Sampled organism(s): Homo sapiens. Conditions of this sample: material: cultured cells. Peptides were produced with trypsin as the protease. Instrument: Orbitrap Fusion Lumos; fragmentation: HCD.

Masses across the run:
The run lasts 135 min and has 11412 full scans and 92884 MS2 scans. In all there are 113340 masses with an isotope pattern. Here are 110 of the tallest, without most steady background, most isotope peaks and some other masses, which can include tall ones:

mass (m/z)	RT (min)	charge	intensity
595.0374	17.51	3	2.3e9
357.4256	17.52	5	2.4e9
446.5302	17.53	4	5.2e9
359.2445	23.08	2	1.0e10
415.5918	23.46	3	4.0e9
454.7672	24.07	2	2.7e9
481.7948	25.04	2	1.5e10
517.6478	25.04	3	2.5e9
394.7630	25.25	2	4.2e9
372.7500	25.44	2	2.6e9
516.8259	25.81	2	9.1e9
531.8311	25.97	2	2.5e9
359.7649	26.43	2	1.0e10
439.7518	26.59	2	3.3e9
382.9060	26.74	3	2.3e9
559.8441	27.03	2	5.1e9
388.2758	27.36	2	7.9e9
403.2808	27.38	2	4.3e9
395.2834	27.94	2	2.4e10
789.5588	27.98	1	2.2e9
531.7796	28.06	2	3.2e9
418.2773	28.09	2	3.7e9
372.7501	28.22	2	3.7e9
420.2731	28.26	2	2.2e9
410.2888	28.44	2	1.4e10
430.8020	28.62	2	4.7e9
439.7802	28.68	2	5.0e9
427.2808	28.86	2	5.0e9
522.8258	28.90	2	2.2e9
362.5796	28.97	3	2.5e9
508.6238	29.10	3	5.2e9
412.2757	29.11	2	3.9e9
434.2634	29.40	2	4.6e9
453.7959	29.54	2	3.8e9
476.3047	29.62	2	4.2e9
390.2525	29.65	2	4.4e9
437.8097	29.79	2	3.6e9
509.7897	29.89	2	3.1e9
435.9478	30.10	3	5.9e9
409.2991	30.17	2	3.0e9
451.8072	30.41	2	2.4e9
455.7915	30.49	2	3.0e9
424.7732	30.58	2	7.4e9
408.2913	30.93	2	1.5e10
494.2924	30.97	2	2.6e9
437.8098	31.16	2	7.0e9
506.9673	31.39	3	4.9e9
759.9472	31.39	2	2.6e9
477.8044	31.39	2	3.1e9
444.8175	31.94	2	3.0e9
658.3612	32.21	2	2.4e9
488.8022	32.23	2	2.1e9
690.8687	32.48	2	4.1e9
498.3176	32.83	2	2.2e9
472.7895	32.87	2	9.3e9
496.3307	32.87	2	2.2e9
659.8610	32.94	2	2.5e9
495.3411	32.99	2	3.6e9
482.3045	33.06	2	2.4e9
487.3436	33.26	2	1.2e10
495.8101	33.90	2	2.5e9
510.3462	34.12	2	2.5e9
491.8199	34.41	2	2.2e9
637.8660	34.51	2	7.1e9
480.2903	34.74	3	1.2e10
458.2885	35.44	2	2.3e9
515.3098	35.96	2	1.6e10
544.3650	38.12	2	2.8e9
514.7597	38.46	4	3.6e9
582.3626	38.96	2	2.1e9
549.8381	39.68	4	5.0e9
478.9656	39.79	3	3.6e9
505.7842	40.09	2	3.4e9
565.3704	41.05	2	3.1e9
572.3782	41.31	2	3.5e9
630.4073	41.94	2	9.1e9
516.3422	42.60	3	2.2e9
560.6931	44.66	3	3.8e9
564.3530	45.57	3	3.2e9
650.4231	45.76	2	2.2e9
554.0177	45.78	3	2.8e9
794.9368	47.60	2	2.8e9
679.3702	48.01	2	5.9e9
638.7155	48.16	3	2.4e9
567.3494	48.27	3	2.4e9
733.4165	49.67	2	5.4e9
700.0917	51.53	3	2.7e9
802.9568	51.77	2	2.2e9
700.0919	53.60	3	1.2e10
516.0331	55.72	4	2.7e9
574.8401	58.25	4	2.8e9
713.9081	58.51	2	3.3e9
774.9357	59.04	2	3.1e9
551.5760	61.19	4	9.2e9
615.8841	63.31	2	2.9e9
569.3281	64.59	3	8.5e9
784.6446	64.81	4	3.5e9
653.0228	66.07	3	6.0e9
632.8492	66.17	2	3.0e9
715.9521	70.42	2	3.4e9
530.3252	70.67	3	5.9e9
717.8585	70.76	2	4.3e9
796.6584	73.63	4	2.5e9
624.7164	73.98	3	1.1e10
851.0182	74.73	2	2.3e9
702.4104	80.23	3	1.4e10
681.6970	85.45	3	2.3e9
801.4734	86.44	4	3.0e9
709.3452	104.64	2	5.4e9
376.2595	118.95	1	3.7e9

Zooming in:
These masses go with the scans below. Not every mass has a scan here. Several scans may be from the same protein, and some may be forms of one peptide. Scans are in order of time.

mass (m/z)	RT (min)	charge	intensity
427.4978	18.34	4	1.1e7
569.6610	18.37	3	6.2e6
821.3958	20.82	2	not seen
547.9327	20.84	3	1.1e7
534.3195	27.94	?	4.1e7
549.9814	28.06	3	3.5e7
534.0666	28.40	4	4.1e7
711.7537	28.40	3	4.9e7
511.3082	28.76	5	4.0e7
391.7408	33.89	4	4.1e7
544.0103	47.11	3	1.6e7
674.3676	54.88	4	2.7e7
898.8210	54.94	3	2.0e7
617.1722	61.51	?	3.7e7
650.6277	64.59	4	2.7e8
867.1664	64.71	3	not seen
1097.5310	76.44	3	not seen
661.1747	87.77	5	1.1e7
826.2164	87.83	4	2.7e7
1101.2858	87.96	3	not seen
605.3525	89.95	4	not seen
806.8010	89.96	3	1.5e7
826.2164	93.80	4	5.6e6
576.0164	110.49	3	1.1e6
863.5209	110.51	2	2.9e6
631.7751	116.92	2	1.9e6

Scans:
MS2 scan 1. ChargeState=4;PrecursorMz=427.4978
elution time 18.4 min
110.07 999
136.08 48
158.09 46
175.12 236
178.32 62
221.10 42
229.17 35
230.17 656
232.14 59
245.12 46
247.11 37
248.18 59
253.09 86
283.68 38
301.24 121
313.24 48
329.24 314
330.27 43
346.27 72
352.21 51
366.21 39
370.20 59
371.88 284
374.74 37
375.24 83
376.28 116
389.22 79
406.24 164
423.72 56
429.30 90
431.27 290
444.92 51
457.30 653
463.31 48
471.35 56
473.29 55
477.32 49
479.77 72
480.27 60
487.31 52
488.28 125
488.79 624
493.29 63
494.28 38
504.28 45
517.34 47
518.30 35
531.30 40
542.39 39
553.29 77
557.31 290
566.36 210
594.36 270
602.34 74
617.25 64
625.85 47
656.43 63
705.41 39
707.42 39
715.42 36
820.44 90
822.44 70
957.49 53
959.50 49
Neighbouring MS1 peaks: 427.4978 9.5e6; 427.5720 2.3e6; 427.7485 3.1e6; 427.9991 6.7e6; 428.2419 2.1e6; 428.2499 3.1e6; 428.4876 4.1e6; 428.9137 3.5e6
Peptide matches:
1. [TMT6plex]-VQHHDK[TMT6plex]EISR, probability 0.99
Explained peaks:
* 110.07 = imm. H
* 158.09 = y1-NH3
* 175.12 = y1
* 230.17 = tag ion
* 245.12 = y2-NH3
* 253.09 = internal HD
* 301.24 = a1
* 329.24 = b1
* 366.21 = b4++
* 371.88 = y7+++
* 375.24 = y3
* 423.72 = b5++
* 429.30 = a2
* 431.27 = y5++
* 444.92 = b7+++
* 457.30 = b2
* 473.29 = internal DK[TMT6plex]
* 480.27 = y6-NH3++
* 487.31 = internal K[TMT6plex]E
* 488.79 = y6++
* 504.28 = y4
* 557.31 = y7++
* 566.36 = a3
* 594.36 = b3
* 602.34 = internal DK[TMT6plex]E
* 625.85 = y8++
* 715.42 = internal DK[TMT6plex]EI

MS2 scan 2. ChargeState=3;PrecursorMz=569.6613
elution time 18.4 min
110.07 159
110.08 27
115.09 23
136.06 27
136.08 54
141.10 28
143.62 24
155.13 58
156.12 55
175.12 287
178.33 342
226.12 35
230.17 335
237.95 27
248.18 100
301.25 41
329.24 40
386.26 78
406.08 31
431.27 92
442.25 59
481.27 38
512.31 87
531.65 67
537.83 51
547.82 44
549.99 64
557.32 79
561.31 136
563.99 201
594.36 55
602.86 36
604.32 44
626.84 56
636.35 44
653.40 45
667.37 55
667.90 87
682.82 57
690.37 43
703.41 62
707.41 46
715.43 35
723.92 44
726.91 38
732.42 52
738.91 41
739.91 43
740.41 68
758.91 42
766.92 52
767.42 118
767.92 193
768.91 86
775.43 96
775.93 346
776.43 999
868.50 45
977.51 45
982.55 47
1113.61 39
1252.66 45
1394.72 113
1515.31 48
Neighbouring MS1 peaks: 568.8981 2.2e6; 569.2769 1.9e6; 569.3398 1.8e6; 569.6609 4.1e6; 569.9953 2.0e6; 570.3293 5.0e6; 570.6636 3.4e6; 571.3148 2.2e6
Same neutral mass as scan 1, in a different charge state and at about the same time. The peaks in common include that scan's b1, b3, y1, y5++ and y7++.
Peptide matches:
1. [TMT6plex]-VQHHDK[TMT6plex]EISR, probability 0.85
2. something unlisted, probability 0.15
Explained peaks:
* 110.07 = imm. H
* 175.12 = y1
* 230.17 = tag ion
* 301.25 = a1
* 329.24 = b1
* 431.27 = y5++
* 557.32 = y7++
* 563.99 = parent-NH3+++
* 594.36 = b3
* 766.92 = b9++
* 1113.61 = y7

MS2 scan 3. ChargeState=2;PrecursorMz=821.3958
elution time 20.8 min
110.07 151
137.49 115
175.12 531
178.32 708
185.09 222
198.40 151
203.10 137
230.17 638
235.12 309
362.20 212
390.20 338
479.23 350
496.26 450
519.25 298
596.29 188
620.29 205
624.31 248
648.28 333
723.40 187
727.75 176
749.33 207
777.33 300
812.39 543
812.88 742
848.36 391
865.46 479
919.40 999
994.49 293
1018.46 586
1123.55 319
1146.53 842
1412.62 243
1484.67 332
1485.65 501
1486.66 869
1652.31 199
Peptide matches:
1. [TMT6plex]-C[Carbamidomethyl]EEEAAVQPHSR, probability 0.99
Explained peaks:
* 110.07 = imm. H
* 175.12 = y1
* 230.17 = tag ion
* 235.12 = internal PH
* 362.20 = y6++
* 390.20 = b1
* 479.23 = y4-NH3
* 496.26 = y4
* 519.25 = b2
* 620.29 = a3
* 624.31 = y5
* 648.28 = b3
* 723.40 = y6
* 749.33 = a4
* 777.33 = b4
* 812.39 = parent-H2O++
* 812.88 = parent-NH3++
* 848.36 = b5
* 865.46 = y8
* 919.40 = b6
* 994.49 = y9
* 1018.46 = b7
* 1123.55 = y10
* 1146.53 = b8

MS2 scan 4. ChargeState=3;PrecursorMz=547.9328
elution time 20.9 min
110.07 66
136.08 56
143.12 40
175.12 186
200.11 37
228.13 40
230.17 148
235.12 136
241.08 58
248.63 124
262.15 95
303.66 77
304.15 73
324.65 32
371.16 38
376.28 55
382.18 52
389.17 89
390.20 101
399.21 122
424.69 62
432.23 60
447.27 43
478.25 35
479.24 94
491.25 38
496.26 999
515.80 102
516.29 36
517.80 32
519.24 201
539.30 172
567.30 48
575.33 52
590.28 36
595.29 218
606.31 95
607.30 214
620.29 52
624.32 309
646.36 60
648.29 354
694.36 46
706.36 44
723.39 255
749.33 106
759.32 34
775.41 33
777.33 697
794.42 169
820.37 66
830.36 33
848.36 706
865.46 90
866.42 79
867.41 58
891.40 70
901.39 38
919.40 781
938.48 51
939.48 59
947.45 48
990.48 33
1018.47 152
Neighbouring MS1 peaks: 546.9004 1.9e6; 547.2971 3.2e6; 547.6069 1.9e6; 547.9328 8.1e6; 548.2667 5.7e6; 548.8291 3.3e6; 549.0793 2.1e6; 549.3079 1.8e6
Same neutral mass as scan 3, in a different charge state and at about the same time. Recurring here: scan 3's b5, b6, b7, y1, y4, y5, y6 and y8.
Peptide matches:
1. [TMT6plex]-C[Carbamidomethyl]EEEAAVQPHSR, probability 0.99
Explained peaks:
* 110.07 = imm. H
* 175.12 = y1
* 200.11 = y3++
* 228.13 = internal VQ
* 230.17 = tag ion
* 235.12 = internal PH
* 248.63 = y4++
* 262.15 = y2
* 303.66 = y5-H2O++
* 304.15 = y5-NH3++
* 382.18 = y3-NH3
* 390.20 = b1
* 399.21 = y3
* 478.25 = y4-H2O
* 479.24 = y4-NH3
* 491.25 = a2
* 496.26 = y4
* 519.24 = b2
* 606.31 = y5-H2O
* 607.30 = y5-NH3
* 620.29 = a3
* 624.32 = y5
* 648.29 = b3
* 706.36 = y6-NH3
* 723.39 = y6
* 749.33 = a4
* 759.32 = b4-H2O
* 777.33 = b4
* 794.42 = y7
* 820.37 = a5
* 830.36 = b5-H2O
* 848.36 = b5
* 865.46 = y8
* 891.40 = a6
* 901.39 = b6-H2O
* 919.40 = b6
* 990.48 = a7
* 1018.47 = b7

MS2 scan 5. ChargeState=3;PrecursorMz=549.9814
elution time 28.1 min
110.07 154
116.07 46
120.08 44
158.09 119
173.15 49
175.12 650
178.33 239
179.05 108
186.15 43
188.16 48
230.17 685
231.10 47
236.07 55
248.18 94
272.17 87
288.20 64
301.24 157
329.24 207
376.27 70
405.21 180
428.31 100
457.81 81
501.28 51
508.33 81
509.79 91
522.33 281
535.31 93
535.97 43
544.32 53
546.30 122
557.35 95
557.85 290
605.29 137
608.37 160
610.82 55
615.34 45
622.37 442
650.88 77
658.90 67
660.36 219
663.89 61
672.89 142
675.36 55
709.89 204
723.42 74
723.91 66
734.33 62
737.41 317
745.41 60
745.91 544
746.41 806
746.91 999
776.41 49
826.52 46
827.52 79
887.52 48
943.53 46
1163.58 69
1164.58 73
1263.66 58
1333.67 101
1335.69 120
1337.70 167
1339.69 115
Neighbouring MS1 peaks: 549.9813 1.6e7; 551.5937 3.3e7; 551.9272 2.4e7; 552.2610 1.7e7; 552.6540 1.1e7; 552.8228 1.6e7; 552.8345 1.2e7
Peptide matches:
1. [TMT6plex]-VVEK[TMT6plex]EAETER, probability 0.99
Explained peaks:
* 158.09 = y1-NH3
* 175.12 = y1
* 230.17 = tag ion
* 301.24 = a1
* 329.24 = b1
* 405.21 = y3
* 428.31 = b2
* 457.81 = b4++
* 522.33 = b5++
* 557.35 = b3
* 557.85 = b6++
* 605.29 = y5
* 610.82 = y8++
* 622.37 = b7++
* 660.36 = y9++
* 663.89 = b8-H2O++
* 672.89 = b8++
* 734.33 = y6

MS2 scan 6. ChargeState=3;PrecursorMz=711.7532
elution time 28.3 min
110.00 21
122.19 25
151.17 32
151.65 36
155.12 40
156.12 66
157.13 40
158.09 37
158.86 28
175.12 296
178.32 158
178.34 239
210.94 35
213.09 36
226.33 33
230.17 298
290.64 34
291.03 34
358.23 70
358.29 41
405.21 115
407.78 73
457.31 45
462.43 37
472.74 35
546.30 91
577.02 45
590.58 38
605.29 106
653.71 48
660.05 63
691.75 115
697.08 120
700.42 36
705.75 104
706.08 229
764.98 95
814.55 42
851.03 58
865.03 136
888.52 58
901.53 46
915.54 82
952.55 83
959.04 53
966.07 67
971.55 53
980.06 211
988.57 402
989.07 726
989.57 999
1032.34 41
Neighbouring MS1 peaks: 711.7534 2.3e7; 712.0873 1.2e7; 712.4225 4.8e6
Against scan 5, this peptide measures about 485.32 Da heavier. Recurring here: scan 5's y1, y3 and y5. Moved by the same mass, divided by the ion's charge: that scan's b1 to 814.55 (b3 here), b5++ to 764.98 (b7++ here), b7++ to 865.03 (b9++ here), b8++ to 915.54 (b10++ here).
Peptide matches:
1. [TMT6plex]-QK[TMT6plex]VVEK[TMT6plex]EAETER, probability 0.99
Explained peaks:
* 158.09 = y1-NH3
* 175.12 = y1
* 230.17 = tag ion
* 358.23 = b1
* 405.21 = y3
* 407.78 = b3++
* 457.31 = b4++
* 546.30 = y7++
* 605.29 = y5
* 705.75 = parent-H2O+++
* 706.08 = parent-NH3+++
* 764.98 = b7++
* 814.55 = b3
* 865.03 = b9++
* 888.52 = y11++
* 915.54 = b10++
* 971.55 = b11-NH3++
* 980.06 = b11++

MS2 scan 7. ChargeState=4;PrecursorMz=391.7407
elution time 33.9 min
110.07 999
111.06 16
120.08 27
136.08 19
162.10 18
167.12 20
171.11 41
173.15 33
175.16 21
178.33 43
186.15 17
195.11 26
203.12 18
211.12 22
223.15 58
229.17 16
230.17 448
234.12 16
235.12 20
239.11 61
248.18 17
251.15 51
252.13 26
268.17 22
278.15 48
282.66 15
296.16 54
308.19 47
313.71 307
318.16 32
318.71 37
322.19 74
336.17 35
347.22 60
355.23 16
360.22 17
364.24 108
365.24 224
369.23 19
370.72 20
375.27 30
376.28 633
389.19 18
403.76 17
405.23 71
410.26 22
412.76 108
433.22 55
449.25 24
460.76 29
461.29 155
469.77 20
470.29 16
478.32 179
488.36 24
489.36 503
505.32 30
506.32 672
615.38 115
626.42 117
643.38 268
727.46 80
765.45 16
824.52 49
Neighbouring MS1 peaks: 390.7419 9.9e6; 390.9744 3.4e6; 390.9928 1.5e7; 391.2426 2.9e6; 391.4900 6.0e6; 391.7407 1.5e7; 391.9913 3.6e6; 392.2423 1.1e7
Peptide matches:
1. [TMT6plex]-YLHPPTHLK[TMT6plex], probability 0.99
Explained peaks:
* 110.07 = imm. H
* 136.08 = imm. Y
* 167.12 = internal PP-CO
* 195.11 = internal PP
* 211.12 = internal TH-CO
* 223.15 = internal LH-CO
* 230.17 = tag ion
* 235.12 = internal HP
* 239.11 = internal TH
* 251.15 = internal LH
* 278.15 = internal PPT-H2O
* 296.16 = internal PPT
* 313.71 = y3++
* 318.16 = internal PTH-H2O
* 322.19 = b3++
* 336.17 = internal PTH
* 355.23 = y4-H2O++
* 364.24 = y4++
* 365.24 = a1
* 370.72 = b4++
* 376.28 = y1
* 403.76 = y5-H2O++
* 412.76 = y5++
* 433.22 = internal HPPT
* 449.25 = internal PTHL
* 460.76 = b6-H2O++
* 461.29 = y6++
* 469.77 = b6++
* 478.32 = a2
* 489.36 = y2
* 506.32 = b2
* 615.38 = a3
* 626.42 = y3
* 643.38 = b3
* 727.46 = y4
* 824.52 = y5

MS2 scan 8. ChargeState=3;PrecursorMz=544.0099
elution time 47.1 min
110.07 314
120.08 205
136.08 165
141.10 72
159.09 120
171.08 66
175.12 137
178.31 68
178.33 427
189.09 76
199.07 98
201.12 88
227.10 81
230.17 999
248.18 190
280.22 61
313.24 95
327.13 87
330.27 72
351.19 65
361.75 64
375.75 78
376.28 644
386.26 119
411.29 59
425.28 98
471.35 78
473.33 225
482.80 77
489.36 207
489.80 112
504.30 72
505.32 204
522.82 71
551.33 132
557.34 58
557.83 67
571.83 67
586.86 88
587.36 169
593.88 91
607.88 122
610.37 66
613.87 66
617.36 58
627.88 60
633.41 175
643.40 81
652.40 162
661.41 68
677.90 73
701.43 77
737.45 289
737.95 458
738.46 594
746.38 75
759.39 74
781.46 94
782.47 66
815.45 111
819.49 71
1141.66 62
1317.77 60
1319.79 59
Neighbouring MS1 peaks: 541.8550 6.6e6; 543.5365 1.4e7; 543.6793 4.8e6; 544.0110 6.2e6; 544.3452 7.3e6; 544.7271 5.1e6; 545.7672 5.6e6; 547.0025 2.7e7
Peptide matches:
1. [TMT6plex]-K[TMT6plex]YVEYLK[TMT6plex], probability 0.65
2. something unlisted, probability 0.35
Explained peaks:
* 136.08 = imm. Y
* 230.17 = tag ion
* 375.75 = b2++
* 376.28 = y1
* 425.28 = b3++
* 471.35 = y2-H2O
* 489.36 = y2
* 489.80 = b4++
* 627.88 = b6++
* 781.46 = y4
* 1141.66 = b5

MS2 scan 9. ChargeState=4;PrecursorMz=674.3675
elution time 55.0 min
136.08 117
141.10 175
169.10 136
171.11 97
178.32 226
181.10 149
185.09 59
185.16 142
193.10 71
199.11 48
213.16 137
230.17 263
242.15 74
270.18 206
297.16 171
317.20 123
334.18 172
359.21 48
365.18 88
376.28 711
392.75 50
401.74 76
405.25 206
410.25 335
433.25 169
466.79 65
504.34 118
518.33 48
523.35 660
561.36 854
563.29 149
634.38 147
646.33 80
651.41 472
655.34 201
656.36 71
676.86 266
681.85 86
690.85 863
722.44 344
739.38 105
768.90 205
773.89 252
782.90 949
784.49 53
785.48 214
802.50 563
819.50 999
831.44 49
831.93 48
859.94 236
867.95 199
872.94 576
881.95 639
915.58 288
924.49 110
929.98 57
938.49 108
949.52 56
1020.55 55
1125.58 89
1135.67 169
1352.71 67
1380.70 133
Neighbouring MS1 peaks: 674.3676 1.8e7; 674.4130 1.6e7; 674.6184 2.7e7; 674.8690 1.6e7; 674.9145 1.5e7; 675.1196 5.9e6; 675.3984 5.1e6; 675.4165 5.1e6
Peptide matches:
1. [TMT6plex]-EASRPPEEPSAPSPTLPAQFK[TMT6plex], probability 0.99
Explained peaks:
* 141.10 = internal AP-CO
* 169.10 = internal AP
* 171.11 = internal PT-CO
* 181.10 = internal PT-H2O
* 185.09 = internal PS
* 199.11 = internal PT
* 230.17 = tag ion
* 297.16 = internal PAQ
* 359.21 = b1
* 376.28 = y1
* 401.74 = y5-NH3++
* 410.25 = y5++
* 466.79 = y6++
* 523.35 = y2
* 563.29 = b8++
* 634.38 = y3-NH3
* 646.33 = b10-H2O++
* 651.41 = y3
* 655.34 = b10++
* 656.36 = b4-NH3
* 681.85 = b11-H2O++
* 690.85 = b11++
* 722.44 = y4
* 739.38 = b12++
* 773.89 = b13-H2O++
* 782.90 = b13++
* 819.50 = y5
* 872.94 = b15-H2O++
* 881.95 = b15++
* 929.98 = b16-NH3++
* 938.49 = b16++
* 1125.58 = b8
* 1352.71 = a11
* 1380.70 = b11

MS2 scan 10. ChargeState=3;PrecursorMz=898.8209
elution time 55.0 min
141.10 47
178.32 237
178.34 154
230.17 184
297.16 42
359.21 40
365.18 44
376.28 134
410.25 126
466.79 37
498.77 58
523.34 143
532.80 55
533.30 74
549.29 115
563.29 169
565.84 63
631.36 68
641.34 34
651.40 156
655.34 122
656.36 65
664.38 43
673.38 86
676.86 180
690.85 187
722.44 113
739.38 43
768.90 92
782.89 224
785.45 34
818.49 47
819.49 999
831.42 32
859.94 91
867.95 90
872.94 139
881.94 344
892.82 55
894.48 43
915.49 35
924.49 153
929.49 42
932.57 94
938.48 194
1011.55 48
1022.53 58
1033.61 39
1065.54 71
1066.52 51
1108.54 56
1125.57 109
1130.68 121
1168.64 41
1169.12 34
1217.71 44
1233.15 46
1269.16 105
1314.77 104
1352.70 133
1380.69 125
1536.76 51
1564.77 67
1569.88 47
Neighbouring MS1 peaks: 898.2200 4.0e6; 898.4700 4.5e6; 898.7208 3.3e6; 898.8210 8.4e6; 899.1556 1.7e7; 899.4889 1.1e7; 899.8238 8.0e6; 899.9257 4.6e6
Same neutral mass as scan 9, in a different charge state and at about the same time. The peaks in common include that scan's b16++, y1, y2, y3, y4, y5, y5++ and y6++.
Peptide matches:
1. [TMT6plex]-EASRPPEEPSAPSPTLPAQFK[TMT6plex], probability 0.99
Explained peaks:
* 230.17 = tag ion
* 297.16 = internal PAQ
* 359.21 = b1
* 376.28 = y1
* 410.25 = y5++
* 466.79 = y6++
* 498.77 = b7++
* 523.34 = y2
* 563.29 = b8++
* 565.84 = y8++
* 651.40 = y3
* 655.34 = b10++
* 656.36 = b4-NH3
* 673.38 = b4
* 690.85 = b11++
* 722.44 = y4
* 739.38 = b12++
* 782.89 = b13++
* 785.45 = y13++
* 819.49 = y5
* 831.42 = b14++
* 872.94 = b15-H2O++
* 881.94 = b15++
* 892.82 = parent-H2O+++
* 929.49 = b16-H2O++
* 932.57 = y6
* 938.48 = b16++
* 1011.55 = y17++
* 1022.53 = b18++
* 1108.54 = b8-NH3
* 1125.57 = b8
* 1130.68 = y8
* 1168.64 = y20++
* 1217.71 = y9
* 1314.77 = y10
* 1352.70 = a11
* 1380.69 = b11
* 1564.77 = b13
* 1569.88 = y13

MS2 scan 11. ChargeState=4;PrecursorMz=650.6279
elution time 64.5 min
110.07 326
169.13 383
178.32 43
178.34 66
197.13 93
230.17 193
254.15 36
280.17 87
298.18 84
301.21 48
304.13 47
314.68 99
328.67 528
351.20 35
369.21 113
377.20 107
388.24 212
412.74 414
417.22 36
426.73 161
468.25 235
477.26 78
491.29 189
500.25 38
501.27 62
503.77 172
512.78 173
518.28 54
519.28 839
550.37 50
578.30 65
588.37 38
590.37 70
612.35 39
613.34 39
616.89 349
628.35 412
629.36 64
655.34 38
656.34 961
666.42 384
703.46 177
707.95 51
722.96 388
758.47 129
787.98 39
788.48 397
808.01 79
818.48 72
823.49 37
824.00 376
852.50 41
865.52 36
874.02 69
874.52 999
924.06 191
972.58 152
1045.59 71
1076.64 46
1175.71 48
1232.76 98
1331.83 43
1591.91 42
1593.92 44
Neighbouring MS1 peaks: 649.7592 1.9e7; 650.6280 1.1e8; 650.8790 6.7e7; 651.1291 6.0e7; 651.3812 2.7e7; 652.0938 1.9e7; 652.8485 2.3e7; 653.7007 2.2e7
Peptide matches:
1. [TMT6plex]-ASMHPVTAMLVGK[TMT6plex]DLK[TMT6plex]VD, probability 0.99
Explained peaks:
* 110.07 = imm. H
* 169.13 = internal PV-CO
* 197.13 = internal PV
* 230.17 = tag ion
* 280.17 = internal PVT-H2O
* 298.18 = internal PVT
* 301.21 = b1
* 304.13 = internal TAM
* 328.67 = b4++
* 369.21 = internal PVTA
* 377.20 = b5++
* 388.24 = b2
* 417.22 = internal TAML
* 426.73 = b6++
* 468.25 = b7-H2O++
* 477.26 = b7++
* 491.29 = a3
* 500.25 = internal PVTAM
* 501.27 = b3-H2O
* 503.77 = b8-H2O++
* 512.78 = b8++
* 519.28 = b3
* 578.30 = b9++
* 588.37 = y6++
* 590.37 = y3
* 613.34 = internal PVTAML
* 616.89 = y7++
* 628.35 = a4
* 656.34 = b4
* 666.42 = y8++
* 703.46 = y4
* 722.96 = y9++
* 788.48 = y10++
* 818.48 = y5
* 824.00 = y11++
* 865.52 = y12-H2O++
* 874.52 = y12++
* 924.06 = y13++
* 972.58 = y14++
* 1232.76 = y7
* 1331.83 = y8

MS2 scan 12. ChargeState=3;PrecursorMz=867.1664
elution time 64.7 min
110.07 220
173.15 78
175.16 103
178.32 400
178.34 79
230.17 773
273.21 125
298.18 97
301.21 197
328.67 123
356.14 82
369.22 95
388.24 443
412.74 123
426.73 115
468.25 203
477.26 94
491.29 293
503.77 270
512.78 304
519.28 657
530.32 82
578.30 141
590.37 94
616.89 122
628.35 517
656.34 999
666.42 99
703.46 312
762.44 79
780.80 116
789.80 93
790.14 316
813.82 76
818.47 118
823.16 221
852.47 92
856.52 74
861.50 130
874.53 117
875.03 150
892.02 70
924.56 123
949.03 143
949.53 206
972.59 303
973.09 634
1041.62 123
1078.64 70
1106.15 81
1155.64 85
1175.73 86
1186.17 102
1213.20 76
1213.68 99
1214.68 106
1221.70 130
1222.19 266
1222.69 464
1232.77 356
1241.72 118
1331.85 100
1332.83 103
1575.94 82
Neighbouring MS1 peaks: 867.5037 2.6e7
The same neutral mass as scan 11, in a different charge state and at about the same time. Recurring here: that scan's y3, y4, y7, y7++, y8, y8++, y12++ and y14++.
Peptide matches:
1. [TMT6plex]-ASMHPVTAMLVGK[TMT6plex]DLK[TMT6plex]VD, probability 0.99
Explained peaks:
* 110.07 = imm. H
* 230.17 = tag ion
* 273.21 = a1
* 298.18 = internal PVT
* 301.21 = b1
* 328.67 = b4++
* 356.14 = internal SMH
* 369.22 = internal PVTA
* 388.24 = b2
* 426.73 = b6++
* 468.25 = b7-H2O++
* 477.26 = b7++
* 491.29 = a3
* 503.77 = b8-H2O++
* 512.78 = b8++
* 519.28 = b3
* 530.32 = internal GK[TMT6plex]D
* 578.30 = b9++
* 590.37 = y3
* 616.89 = y7++
* 628.35 = a4
* 656.34 = b4
* 666.42 = y8++
* 703.46 = y4
* 852.47 = b6
* 861.50 = parent-NH3+++
* 874.53 = y12++
* 875.03 = y12++ M+1
* 949.03 = b14++
* 949.53 = b14++ M+1
* 972.59 = y14++
* 973.09 = y14++ M+1
* 1232.77 = y7
* 1331.85 = y8

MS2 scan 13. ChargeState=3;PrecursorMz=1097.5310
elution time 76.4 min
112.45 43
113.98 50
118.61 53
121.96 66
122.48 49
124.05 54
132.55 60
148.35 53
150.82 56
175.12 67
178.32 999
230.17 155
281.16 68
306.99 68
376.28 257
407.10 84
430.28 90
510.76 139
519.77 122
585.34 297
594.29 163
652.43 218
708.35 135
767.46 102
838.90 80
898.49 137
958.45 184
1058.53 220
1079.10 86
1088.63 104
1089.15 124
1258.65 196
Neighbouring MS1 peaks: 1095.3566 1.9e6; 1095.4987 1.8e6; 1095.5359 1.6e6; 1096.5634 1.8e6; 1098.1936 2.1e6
Peptide matches:
1. [TMT6plex]-FAHPADSTMIDTSDNTVTVC[Carbamidomethyl]MDYIK[TMT6plex], probability 0.90
Explained peaks:
* 230.17 = tag ion
* 376.28 = y1
* 519.77 = b8-H2O++
* 585.34 = b3
* 594.29 = b9++
* 652.43 = y3
* 708.35 = b11++
* 767.46 = y4
* 898.49 = y5
* 958.45 = b16-H2O++
* 1058.53 = y6
* 1258.65 = y8

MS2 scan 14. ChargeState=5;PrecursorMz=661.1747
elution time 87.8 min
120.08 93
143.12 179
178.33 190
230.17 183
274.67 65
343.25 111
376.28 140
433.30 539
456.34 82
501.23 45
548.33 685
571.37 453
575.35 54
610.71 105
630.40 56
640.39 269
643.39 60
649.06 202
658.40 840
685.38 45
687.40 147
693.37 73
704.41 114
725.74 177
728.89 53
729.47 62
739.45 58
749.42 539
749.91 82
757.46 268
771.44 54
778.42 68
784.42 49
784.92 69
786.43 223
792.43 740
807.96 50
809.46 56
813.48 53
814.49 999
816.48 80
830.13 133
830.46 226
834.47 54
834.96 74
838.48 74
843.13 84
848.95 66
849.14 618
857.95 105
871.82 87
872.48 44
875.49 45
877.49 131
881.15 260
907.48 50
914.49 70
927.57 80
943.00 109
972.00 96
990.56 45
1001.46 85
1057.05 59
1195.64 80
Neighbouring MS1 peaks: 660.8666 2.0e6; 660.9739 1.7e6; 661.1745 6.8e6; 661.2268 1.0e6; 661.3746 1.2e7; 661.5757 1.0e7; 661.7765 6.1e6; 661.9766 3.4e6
Peptide matches:
1. [TMT6plex]-ILDSVGIEADDDRLNK[TMT6plex]VISELN[Deamidated]GK[TMT6plex], probability 0.99
Explained peaks:
* 230.17 = tag ion
* 274.67 = y3++
* 343.25 = b1
* 376.28 = y1
* 433.30 = y2
* 456.34 = b2
* 548.33 = y3
* 571.37 = b3
* 610.71 = y12+++
* 630.40 = a4
* 640.39 = b4-H2O
* 649.06 = y13+++
* 658.40 = b4
* 687.40 = y14+++
* 725.74 = y15+++
* 729.47 = a5
* 739.45 = b5-H2O
* 749.42 = y16+++
* 757.46 = b5
* 771.44 = b17+++
* 792.43 = y17+++
* 814.49 = b6
* 830.13 = y18+++
* 830.46 = y18+++ M+1
* 849.14 = y19+++
* 877.49 = y6
* 881.15 = b20+++
* 927.57 = b7
* 990.56 = y7

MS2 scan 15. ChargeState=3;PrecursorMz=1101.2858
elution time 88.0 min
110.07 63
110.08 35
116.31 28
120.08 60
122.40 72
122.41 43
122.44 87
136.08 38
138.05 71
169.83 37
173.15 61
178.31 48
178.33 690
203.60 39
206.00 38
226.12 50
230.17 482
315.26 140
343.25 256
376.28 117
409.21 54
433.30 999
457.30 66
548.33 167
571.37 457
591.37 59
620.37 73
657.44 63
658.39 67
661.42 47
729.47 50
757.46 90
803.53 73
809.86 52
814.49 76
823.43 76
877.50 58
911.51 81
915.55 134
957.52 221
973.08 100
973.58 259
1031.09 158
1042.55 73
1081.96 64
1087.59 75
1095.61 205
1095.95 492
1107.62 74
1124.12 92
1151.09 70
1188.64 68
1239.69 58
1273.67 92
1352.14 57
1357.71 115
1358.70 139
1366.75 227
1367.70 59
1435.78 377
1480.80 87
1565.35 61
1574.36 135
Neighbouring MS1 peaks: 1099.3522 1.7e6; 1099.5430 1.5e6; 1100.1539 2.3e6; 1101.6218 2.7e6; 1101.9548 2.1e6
Same neutral mass as scan 14, at another charge and at about the same time. Recurring here: that scan's b3, b4, b5, b6, y1, y2, y3 and y6.
Peptide matches:
1. [TMT6plex]-ILDSVGIEADDDRLNK[TMT6plex]VISELN[Deamidated]GK[TMT6plex], probability 0.99
Explained peaks:
* 230.17 = tag ion
* 315.26 = a1
* 343.25 = b1
* 376.28 = y1
* 433.30 = y2
* 548.33 = y3
* 571.37 = b3
* 658.39 = b4
* 661.42 = y4
* 729.47 = a5
* 757.46 = b5
* 814.49 = b6
* 877.50 = y6
* 915.55 = y12++
* 973.08 = y13++
* 1095.61 = parent-NH3+++
* 1095.95 = parent-NH3+++ M+1
* 1357.71 = b11
* 1358.70 = b11 M+1

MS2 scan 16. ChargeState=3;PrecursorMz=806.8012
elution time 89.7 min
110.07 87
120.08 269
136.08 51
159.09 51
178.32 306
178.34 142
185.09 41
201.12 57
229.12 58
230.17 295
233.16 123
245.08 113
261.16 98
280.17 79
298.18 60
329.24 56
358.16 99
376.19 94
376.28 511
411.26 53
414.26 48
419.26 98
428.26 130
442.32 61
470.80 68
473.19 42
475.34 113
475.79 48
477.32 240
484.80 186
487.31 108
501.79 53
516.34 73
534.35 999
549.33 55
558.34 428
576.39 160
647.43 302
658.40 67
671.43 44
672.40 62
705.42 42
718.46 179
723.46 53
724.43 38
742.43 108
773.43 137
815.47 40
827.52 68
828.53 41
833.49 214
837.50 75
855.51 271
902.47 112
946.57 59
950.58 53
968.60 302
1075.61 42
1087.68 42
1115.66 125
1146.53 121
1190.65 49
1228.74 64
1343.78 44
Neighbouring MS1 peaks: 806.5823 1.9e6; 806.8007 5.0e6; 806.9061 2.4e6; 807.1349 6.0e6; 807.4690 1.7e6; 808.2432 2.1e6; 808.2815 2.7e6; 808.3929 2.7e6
Peptide matches:
1. EK[TMT6plex]APSIIFIDELDAIGTK[TMT6plex], probability 0.98
Explained peaks:
* 120.08 = imm. F
* 185.09 = internal PS
* 201.12 = internal SI
* 229.12 = internal ID
* 230.17 = tag ion
* 233.16 = internal IF-CO
* 245.08 = internal DE
* 261.16 = internal IF
* 280.17 = internal PSI-H2O
* 298.18 = internal PSI
* 358.16 = internal IDE
* 376.19 = internal FID
* 376.28 = y1
* 411.26 = internal PSII
* 419.26 = b6-H2O++
* 428.26 = b6++
* 473.19 = internal DELD
* 475.79 = b7-H2O++
* 477.32 = y2
* 484.80 = b7++
* 487.31 = b2
* 516.34 = y3-H2O
* 534.35 = y3
* 549.33 = b8-H2O++
* 558.34 = b3
* 647.43 = y4
* 672.40 = b10++
* 718.46 = y5
* 742.43 = b5
* 827.52 = a6
* 833.49 = y6
* 837.50 = b6-H2O
* 855.51 = b6
* 946.57 = y7
* 950.58 = b7-H2O
* 968.60 = b7
* 1075.61 = y8
* 1087.68 = a8
* 1115.66 = b8
* 1190.65 = y9
* 1228.74 = b9
* 1343.78 = b10

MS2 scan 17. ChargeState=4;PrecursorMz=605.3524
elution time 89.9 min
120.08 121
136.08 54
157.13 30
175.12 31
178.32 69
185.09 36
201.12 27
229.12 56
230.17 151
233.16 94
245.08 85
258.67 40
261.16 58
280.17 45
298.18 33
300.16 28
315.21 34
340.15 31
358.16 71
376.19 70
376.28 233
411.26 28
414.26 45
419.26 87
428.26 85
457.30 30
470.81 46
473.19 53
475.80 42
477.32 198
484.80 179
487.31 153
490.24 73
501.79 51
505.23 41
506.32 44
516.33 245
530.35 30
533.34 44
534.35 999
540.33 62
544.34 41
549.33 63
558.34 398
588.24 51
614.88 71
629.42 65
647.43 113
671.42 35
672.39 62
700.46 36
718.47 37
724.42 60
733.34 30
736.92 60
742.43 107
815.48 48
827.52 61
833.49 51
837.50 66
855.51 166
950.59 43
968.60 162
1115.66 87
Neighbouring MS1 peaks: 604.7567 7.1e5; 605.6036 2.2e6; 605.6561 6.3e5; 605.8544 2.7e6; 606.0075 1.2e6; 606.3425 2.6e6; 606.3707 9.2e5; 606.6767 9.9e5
Same neutral mass as scan 16, in a different charge state and at about the same time. Recurring here: scan 16's b8, b10++, y1, y2, y3, y4, y5 and y6.
Peptide matches:
1. EK[TMT6plex]APSIIFIDELDAIGTK[TMT6plex], probability 0.98
Explained peaks:
* 120.08 = imm. F
* 185.09 = internal PS
* 201.12 = internal SI
* 229.12 = internal ID
* 230.17 = tag ion
* 233.16 = internal IF-CO
* 245.08 = internal DE
* 258.67 = y3-H2O++
* 261.16 = internal IF
* 280.17 = internal PSI-H2O
* 298.18 = internal PSI
* 300.16 = internal LDA
* 315.21 = y4-H2O++
* 340.15 = internal IDE-H2O
* 358.16 = internal IDE
* 376.19 = internal FID
* 376.28 = y1
* 411.26 = internal PSII
* 419.26 = b6-H2O++
* 428.26 = b6++
* 473.19 = internal DELD
* 475.80 = b7-H2O++
* 477.32 = y2
* 484.80 = b7++
* 487.31 = b2
* 505.23 = internal FIDE
* 516.33 = y3-H2O
* 530.35 = a3
* 534.35 = y3
* 540.33 = b3-H2O
* 549.33 = b8-H2O++
* 558.34 = b3
* 614.88 = b9++
* 629.42 = y4-H2O
* 647.43 = y4
* 671.42 = internal PSIIFI
* 672.39 = b10++
* 700.46 = y5-H2O
* 718.47 = y5
* 724.42 = b5-H2O
* 736.92 = b11++
* 742.43 = b5
* 815.48 = y6-H2O
* 827.52 = a6
* 833.49 = y6
* 837.50 = b6-H2O
* 855.51 = b6
* 950.59 = b7-H2O
* 968.60 = b7
* 1115.66 = b8

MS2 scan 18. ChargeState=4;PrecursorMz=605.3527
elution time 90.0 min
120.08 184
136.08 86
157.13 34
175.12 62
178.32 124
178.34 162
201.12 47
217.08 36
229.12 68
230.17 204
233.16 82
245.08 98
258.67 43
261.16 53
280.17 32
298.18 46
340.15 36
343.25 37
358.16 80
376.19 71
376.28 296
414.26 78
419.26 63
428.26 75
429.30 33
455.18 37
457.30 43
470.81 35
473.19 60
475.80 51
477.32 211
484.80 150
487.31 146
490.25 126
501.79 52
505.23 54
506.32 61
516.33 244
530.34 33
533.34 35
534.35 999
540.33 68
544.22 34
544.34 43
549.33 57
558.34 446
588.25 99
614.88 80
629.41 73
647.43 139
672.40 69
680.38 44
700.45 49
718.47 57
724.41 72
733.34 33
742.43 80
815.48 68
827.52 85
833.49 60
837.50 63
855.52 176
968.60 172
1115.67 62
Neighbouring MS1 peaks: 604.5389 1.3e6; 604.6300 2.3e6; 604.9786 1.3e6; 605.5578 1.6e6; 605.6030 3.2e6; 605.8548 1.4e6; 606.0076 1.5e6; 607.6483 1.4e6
The same neutral mass as scan 16, in a different charge state and at about the same time. The peaks in common include scan 16's b8, b10++, y1, y2, y3, y4, y5 and y6.
Peptide matches:
1. EK[TMT6plex]APSIIFIDELDAIGTK[TMT6plex], probability 0.98
Explained peaks:
* 120.08 = imm. F
* 201.12 = internal SI
* 217.08 = internal DE-CO
* 229.12 = internal ID
* 230.17 = tag ion
* 233.16 = internal IF-CO
* 245.08 = internal DE
* 258.67 = y3-H2O++
* 261.16 = internal IF
* 280.17 = internal PSI-H2O
* 298.18 = internal PSI
* 340.15 = internal IDE-H2O
* 358.16 = internal IDE
* 376.19 = internal FID
* 376.28 = y1
* 419.26 = b6-H2O++
* 428.26 = b6++
* 429.30 = internal K[TMT6plex]A
* 473.19 = internal DELD
* 475.80 = b7-H2O++
* 477.32 = y2
* 484.80 = b7++
* 487.31 = b2
* 505.23 = internal FIDE
* 516.33 = y3-H2O
* 534.35 = y3
* 540.33 = b3-H2O
* 549.33 = b8-H2O++
* 558.34 = b3
* 614.88 = b9++
* 629.41 = y4-H2O
* 647.43 = y4
* 672.40 = b10++
* 700.45 = y5-H2O
* 718.47 = y5
* 724.41 = b5-H2O
* 742.43 = b5
* 815.48 = y6-H2O
* 827.52 = a6
* 833.49 = y6
* 837.50 = b6-H2O
* 855.52 = b6
* 968.60 = b7
* 1115.67 = b8

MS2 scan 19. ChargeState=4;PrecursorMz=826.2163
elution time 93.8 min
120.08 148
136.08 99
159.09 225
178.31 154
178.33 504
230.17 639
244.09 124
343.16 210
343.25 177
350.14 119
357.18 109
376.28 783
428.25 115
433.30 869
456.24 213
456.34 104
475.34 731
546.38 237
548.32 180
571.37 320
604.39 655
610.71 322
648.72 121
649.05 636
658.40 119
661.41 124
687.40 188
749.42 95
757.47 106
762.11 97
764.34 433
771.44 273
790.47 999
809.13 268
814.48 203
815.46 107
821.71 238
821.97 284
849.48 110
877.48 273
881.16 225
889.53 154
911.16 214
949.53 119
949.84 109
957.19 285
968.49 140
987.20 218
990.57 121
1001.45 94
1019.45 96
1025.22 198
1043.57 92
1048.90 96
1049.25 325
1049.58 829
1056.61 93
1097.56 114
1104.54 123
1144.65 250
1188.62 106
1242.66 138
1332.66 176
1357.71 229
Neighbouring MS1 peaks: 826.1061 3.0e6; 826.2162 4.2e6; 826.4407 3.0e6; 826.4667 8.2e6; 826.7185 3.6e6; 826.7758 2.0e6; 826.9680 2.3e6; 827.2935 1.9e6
The same neutral mass as scan 15, at another charge, but 6 min later. The peaks in common include that scan's b5, b6, b11, y1, y2, y3, y4 and y6.
Peptide matches:
1. [TMT6plex]-ILDSVGIEADDDRLNK[TMT6plex]VISELN[Deamidated]GK[TMT6plex], probability 0.99
Explained peaks:
* 230.17 = tag ion
* 343.25 = b1
* 376.28 = y1
* 433.30 = y2
* 456.34 = b2
* 548.32 = y3
* 571.37 = b3
* 610.71 = y12+++
* 649.05 = y13+++
* 658.40 = b4
* 661.41 = y4
* 687.40 = y14+++
* 749.42 = y16+++
* 757.47 = b5
* 771.44 = b17+++
* 790.47 = y5
* 809.13 = b18+++
* 814.48 = b6
* 821.71 = parent-H2O++++
* 821.97 = parent-NH3++++
* 877.48 = y6
* 881.16 = b20+++
* 911.16 = y21+++
* 949.53 = y22+++
* 957.19 = b22+++
* 987.20 = y23+++
* 990.57 = y7
* 1056.61 = b8
* 1242.66 = b10
* 1357.71 = b11

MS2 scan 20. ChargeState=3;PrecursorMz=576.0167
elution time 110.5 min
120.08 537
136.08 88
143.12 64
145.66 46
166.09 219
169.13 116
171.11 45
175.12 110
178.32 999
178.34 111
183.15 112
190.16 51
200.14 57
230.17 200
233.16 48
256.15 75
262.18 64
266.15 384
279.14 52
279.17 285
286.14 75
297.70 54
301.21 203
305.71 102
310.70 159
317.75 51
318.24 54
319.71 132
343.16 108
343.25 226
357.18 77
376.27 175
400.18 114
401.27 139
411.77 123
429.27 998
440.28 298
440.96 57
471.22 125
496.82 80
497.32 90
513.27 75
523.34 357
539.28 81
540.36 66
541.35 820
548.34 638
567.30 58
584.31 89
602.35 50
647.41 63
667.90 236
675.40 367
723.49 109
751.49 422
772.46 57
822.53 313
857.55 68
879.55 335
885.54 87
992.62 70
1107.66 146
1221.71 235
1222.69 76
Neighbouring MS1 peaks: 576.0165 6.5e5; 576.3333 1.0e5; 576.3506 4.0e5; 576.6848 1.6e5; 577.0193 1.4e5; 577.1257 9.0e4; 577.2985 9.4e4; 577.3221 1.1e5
Peptide matches:
1. [TMT6plex]-LPTPIAGLDNIILF, probability 0.99
Explained peaks:
* 120.08 = imm. F
* 166.09 = y1
* 230.17 = tag ion
* 279.17 = y2
* 343.16 = internal LDN
* 343.25 = b1
* 357.18 = internal AGLD
* 400.18 = internal GLDN
* 523.34 = b3-H2O
* 541.35 = b3
* 602.35 = y5-NH3
* 751.49 = b5
* 822.53 = b6
* 879.55 = b7
* 1107.66 = b9
* 1221.71 = b10

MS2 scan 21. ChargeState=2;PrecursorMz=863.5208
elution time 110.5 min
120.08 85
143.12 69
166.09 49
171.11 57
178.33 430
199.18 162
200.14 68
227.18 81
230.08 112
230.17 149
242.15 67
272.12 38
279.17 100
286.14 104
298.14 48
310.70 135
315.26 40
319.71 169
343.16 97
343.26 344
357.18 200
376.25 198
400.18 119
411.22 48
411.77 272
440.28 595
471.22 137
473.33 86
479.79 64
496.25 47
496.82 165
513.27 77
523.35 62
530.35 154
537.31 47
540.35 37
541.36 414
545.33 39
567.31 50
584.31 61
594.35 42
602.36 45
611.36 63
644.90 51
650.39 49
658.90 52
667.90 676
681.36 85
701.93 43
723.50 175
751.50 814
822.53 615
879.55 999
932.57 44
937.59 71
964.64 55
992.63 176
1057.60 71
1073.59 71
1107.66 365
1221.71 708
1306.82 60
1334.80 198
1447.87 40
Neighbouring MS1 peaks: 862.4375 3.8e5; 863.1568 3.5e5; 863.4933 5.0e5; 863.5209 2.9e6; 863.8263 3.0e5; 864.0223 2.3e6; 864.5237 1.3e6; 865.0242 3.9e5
Same neutral mass as scan 20, in a different charge state and at about the same time. The peaks in common include that scan's b3, b5, b6, b7, b9, b10, y1 and y2.
Peptide matches:
1. [TMT6plex]-LPTPIAGLDNIILF, probability 0.99
Explained peaks:
* 120.08 = imm. F
* 143.12 = internal GL-CO
* 166.09 = y1
* 171.11 = internal GL
* 199.18 = internal II-CO
* 227.18 = internal II
* 230.08 = internal DN
* 230.17 = tag ion
* 242.15 = internal IAG
* 279.17 = y2
* 286.14 = internal GLD
* 315.26 = a1
* 343.16 = internal LDN
* 343.26 = b1
* 357.18 = internal AGLD
* 400.18 = internal GLDN
* 523.35 = b3-H2O
* 537.31 = internal PTPIAG
* 541.36 = b3
* 567.31 = internal PIAGLD
* 602.36 = y5-NH3
* 723.50 = a5
* 751.50 = b5
* 822.53 = b6
* 879.55 = b7
* 964.64 = a8
* 992.63 = b8
* 1107.66 = b9
* 1221.71 = b10
* 1334.80 = b11
* 1447.87 = b12

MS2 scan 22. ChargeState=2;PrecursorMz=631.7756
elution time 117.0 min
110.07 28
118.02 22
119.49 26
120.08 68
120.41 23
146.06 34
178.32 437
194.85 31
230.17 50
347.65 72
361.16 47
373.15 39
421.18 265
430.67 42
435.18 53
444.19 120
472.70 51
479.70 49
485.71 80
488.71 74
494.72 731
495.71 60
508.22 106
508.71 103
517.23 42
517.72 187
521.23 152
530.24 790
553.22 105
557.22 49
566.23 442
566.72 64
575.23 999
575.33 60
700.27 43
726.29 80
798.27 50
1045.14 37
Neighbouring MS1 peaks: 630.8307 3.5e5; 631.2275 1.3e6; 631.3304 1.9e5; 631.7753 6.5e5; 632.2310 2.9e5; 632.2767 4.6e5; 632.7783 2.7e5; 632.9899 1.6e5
Peptide matches: no peptide assigned

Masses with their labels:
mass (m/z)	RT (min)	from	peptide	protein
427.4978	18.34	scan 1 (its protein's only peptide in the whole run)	[TMT6plex]-VQHHDK[TMT6plex]EISR	SYBU (rests on one peptide)
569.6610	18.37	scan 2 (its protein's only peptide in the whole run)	[TMT6plex]-VQHHDK[TMT6plex]EISR	SYBU (rests on one peptide)
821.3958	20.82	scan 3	[TMT6plex]-C[Carbamidomethyl]EEEAAVQPHSR	LIMCH1
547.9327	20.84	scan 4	[TMT6plex]-C[Carbamidomethyl]EEEAAVQPHSR	LIMCH1
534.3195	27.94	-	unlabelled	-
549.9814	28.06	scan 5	[TMT6plex]-VVEK[TMT6plex]EAETER	ERLIN1 (or a close relative)
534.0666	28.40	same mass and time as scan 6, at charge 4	[TMT6plex]-QK[TMT6plex]VVEK[TMT6plex]EAETER	ERLIN1 (or a close relative)
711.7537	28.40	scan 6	[TMT6plex]-QK[TMT6plex]VVEK[TMT6plex]EAETER	ERLIN1 (or a close relative)
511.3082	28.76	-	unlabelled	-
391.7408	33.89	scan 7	[TMT6plex]-YLHPPTHLK[TMT6plex]	MBNL2
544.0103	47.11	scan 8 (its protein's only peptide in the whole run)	[TMT6plex]-K[TMT6plex]YVEYLK[TMT6plex] (uncertain)	BAZ1A, if the peptide is right (rests on one peptide)
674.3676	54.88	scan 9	[TMT6plex]-EASRPPEEPSAPSPTLPAQFK[TMT6plex]	NELFA
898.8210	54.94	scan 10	[TMT6plex]-EASRPPEEPSAPSPTLPAQFK[TMT6plex]	NELFA
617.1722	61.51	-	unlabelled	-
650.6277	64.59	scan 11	[TMT6plex]-ASMHPVTAMLVGK[TMT6plex]DLK[TMT6plex]VD	LTA4H
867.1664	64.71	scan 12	[TMT6plex]-ASMHPVTAMLVGK[TMT6plex]DLK[TMT6plex]VD	LTA4H
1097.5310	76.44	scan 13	[TMT6plex]-FAHPADSTMIDTSDNTVTVC[Carbamidomethyl]MDYIK[TMT6plex]	MBNL2
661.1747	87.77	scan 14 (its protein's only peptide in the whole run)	[TMT6plex]-ILDSVGIEADDDRLNK[TMT6plex]VISELN[Deamidated]GK[TMT6plex]	RPLP2 (rests on one peptide)
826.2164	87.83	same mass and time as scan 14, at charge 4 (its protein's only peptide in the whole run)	[TMT6plex]-ILDSVGIEADDDRLNK[TMT6plex]VISELN[Deamidated]GK[TMT6plex]	RPLP2 (rests on one peptide)
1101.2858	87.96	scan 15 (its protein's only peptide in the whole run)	[TMT6plex]-ILDSVGIEADDDRLNK[TMT6plex]VISELN[Deamidated]GK[TMT6plex]	RPLP2 (rests on one peptide)
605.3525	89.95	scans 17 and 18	EK[TMT6plex]APSIIFIDELDAIGTK[TMT6plex]	PSMC3
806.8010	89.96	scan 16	EK[TMT6plex]APSIIFIDELDAIGTK[TMT6plex]	PSMC3
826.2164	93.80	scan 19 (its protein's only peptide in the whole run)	[TMT6plex]-ILDSVGIEADDDRLNK[TMT6plex]VISELN[Deamidated]GK[TMT6plex]	RPLP2 (rests on one peptide)
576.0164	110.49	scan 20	[TMT6plex]-LPTPIAGLDNIILF	LIMCH1
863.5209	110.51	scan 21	[TMT6plex]-LPTPIAGLDNIILF	LIMCH1
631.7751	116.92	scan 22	unlabelled	-

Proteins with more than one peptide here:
- Scans 3, 4, 20 and 21: 2 peptides of LIM and calponin homology domains-containing protein 1 (LIMCH1, Q9UPQ0). These scans cover residues 72-85 and 333-344 of its 1083 residues.
- Scans 5 and 6: 2 peptides of Erlin-1 (ERLIN1, O75477). These scans cover residues 202-213 of its 348 residues. Each could also come from a close relative.
- Scans 7 and 13: 2 peptides of Muscleblind-like protein 2 (MBNL2, Q5VZF2). These scans cover residues 68-76 and 199-223 of its 373 residues.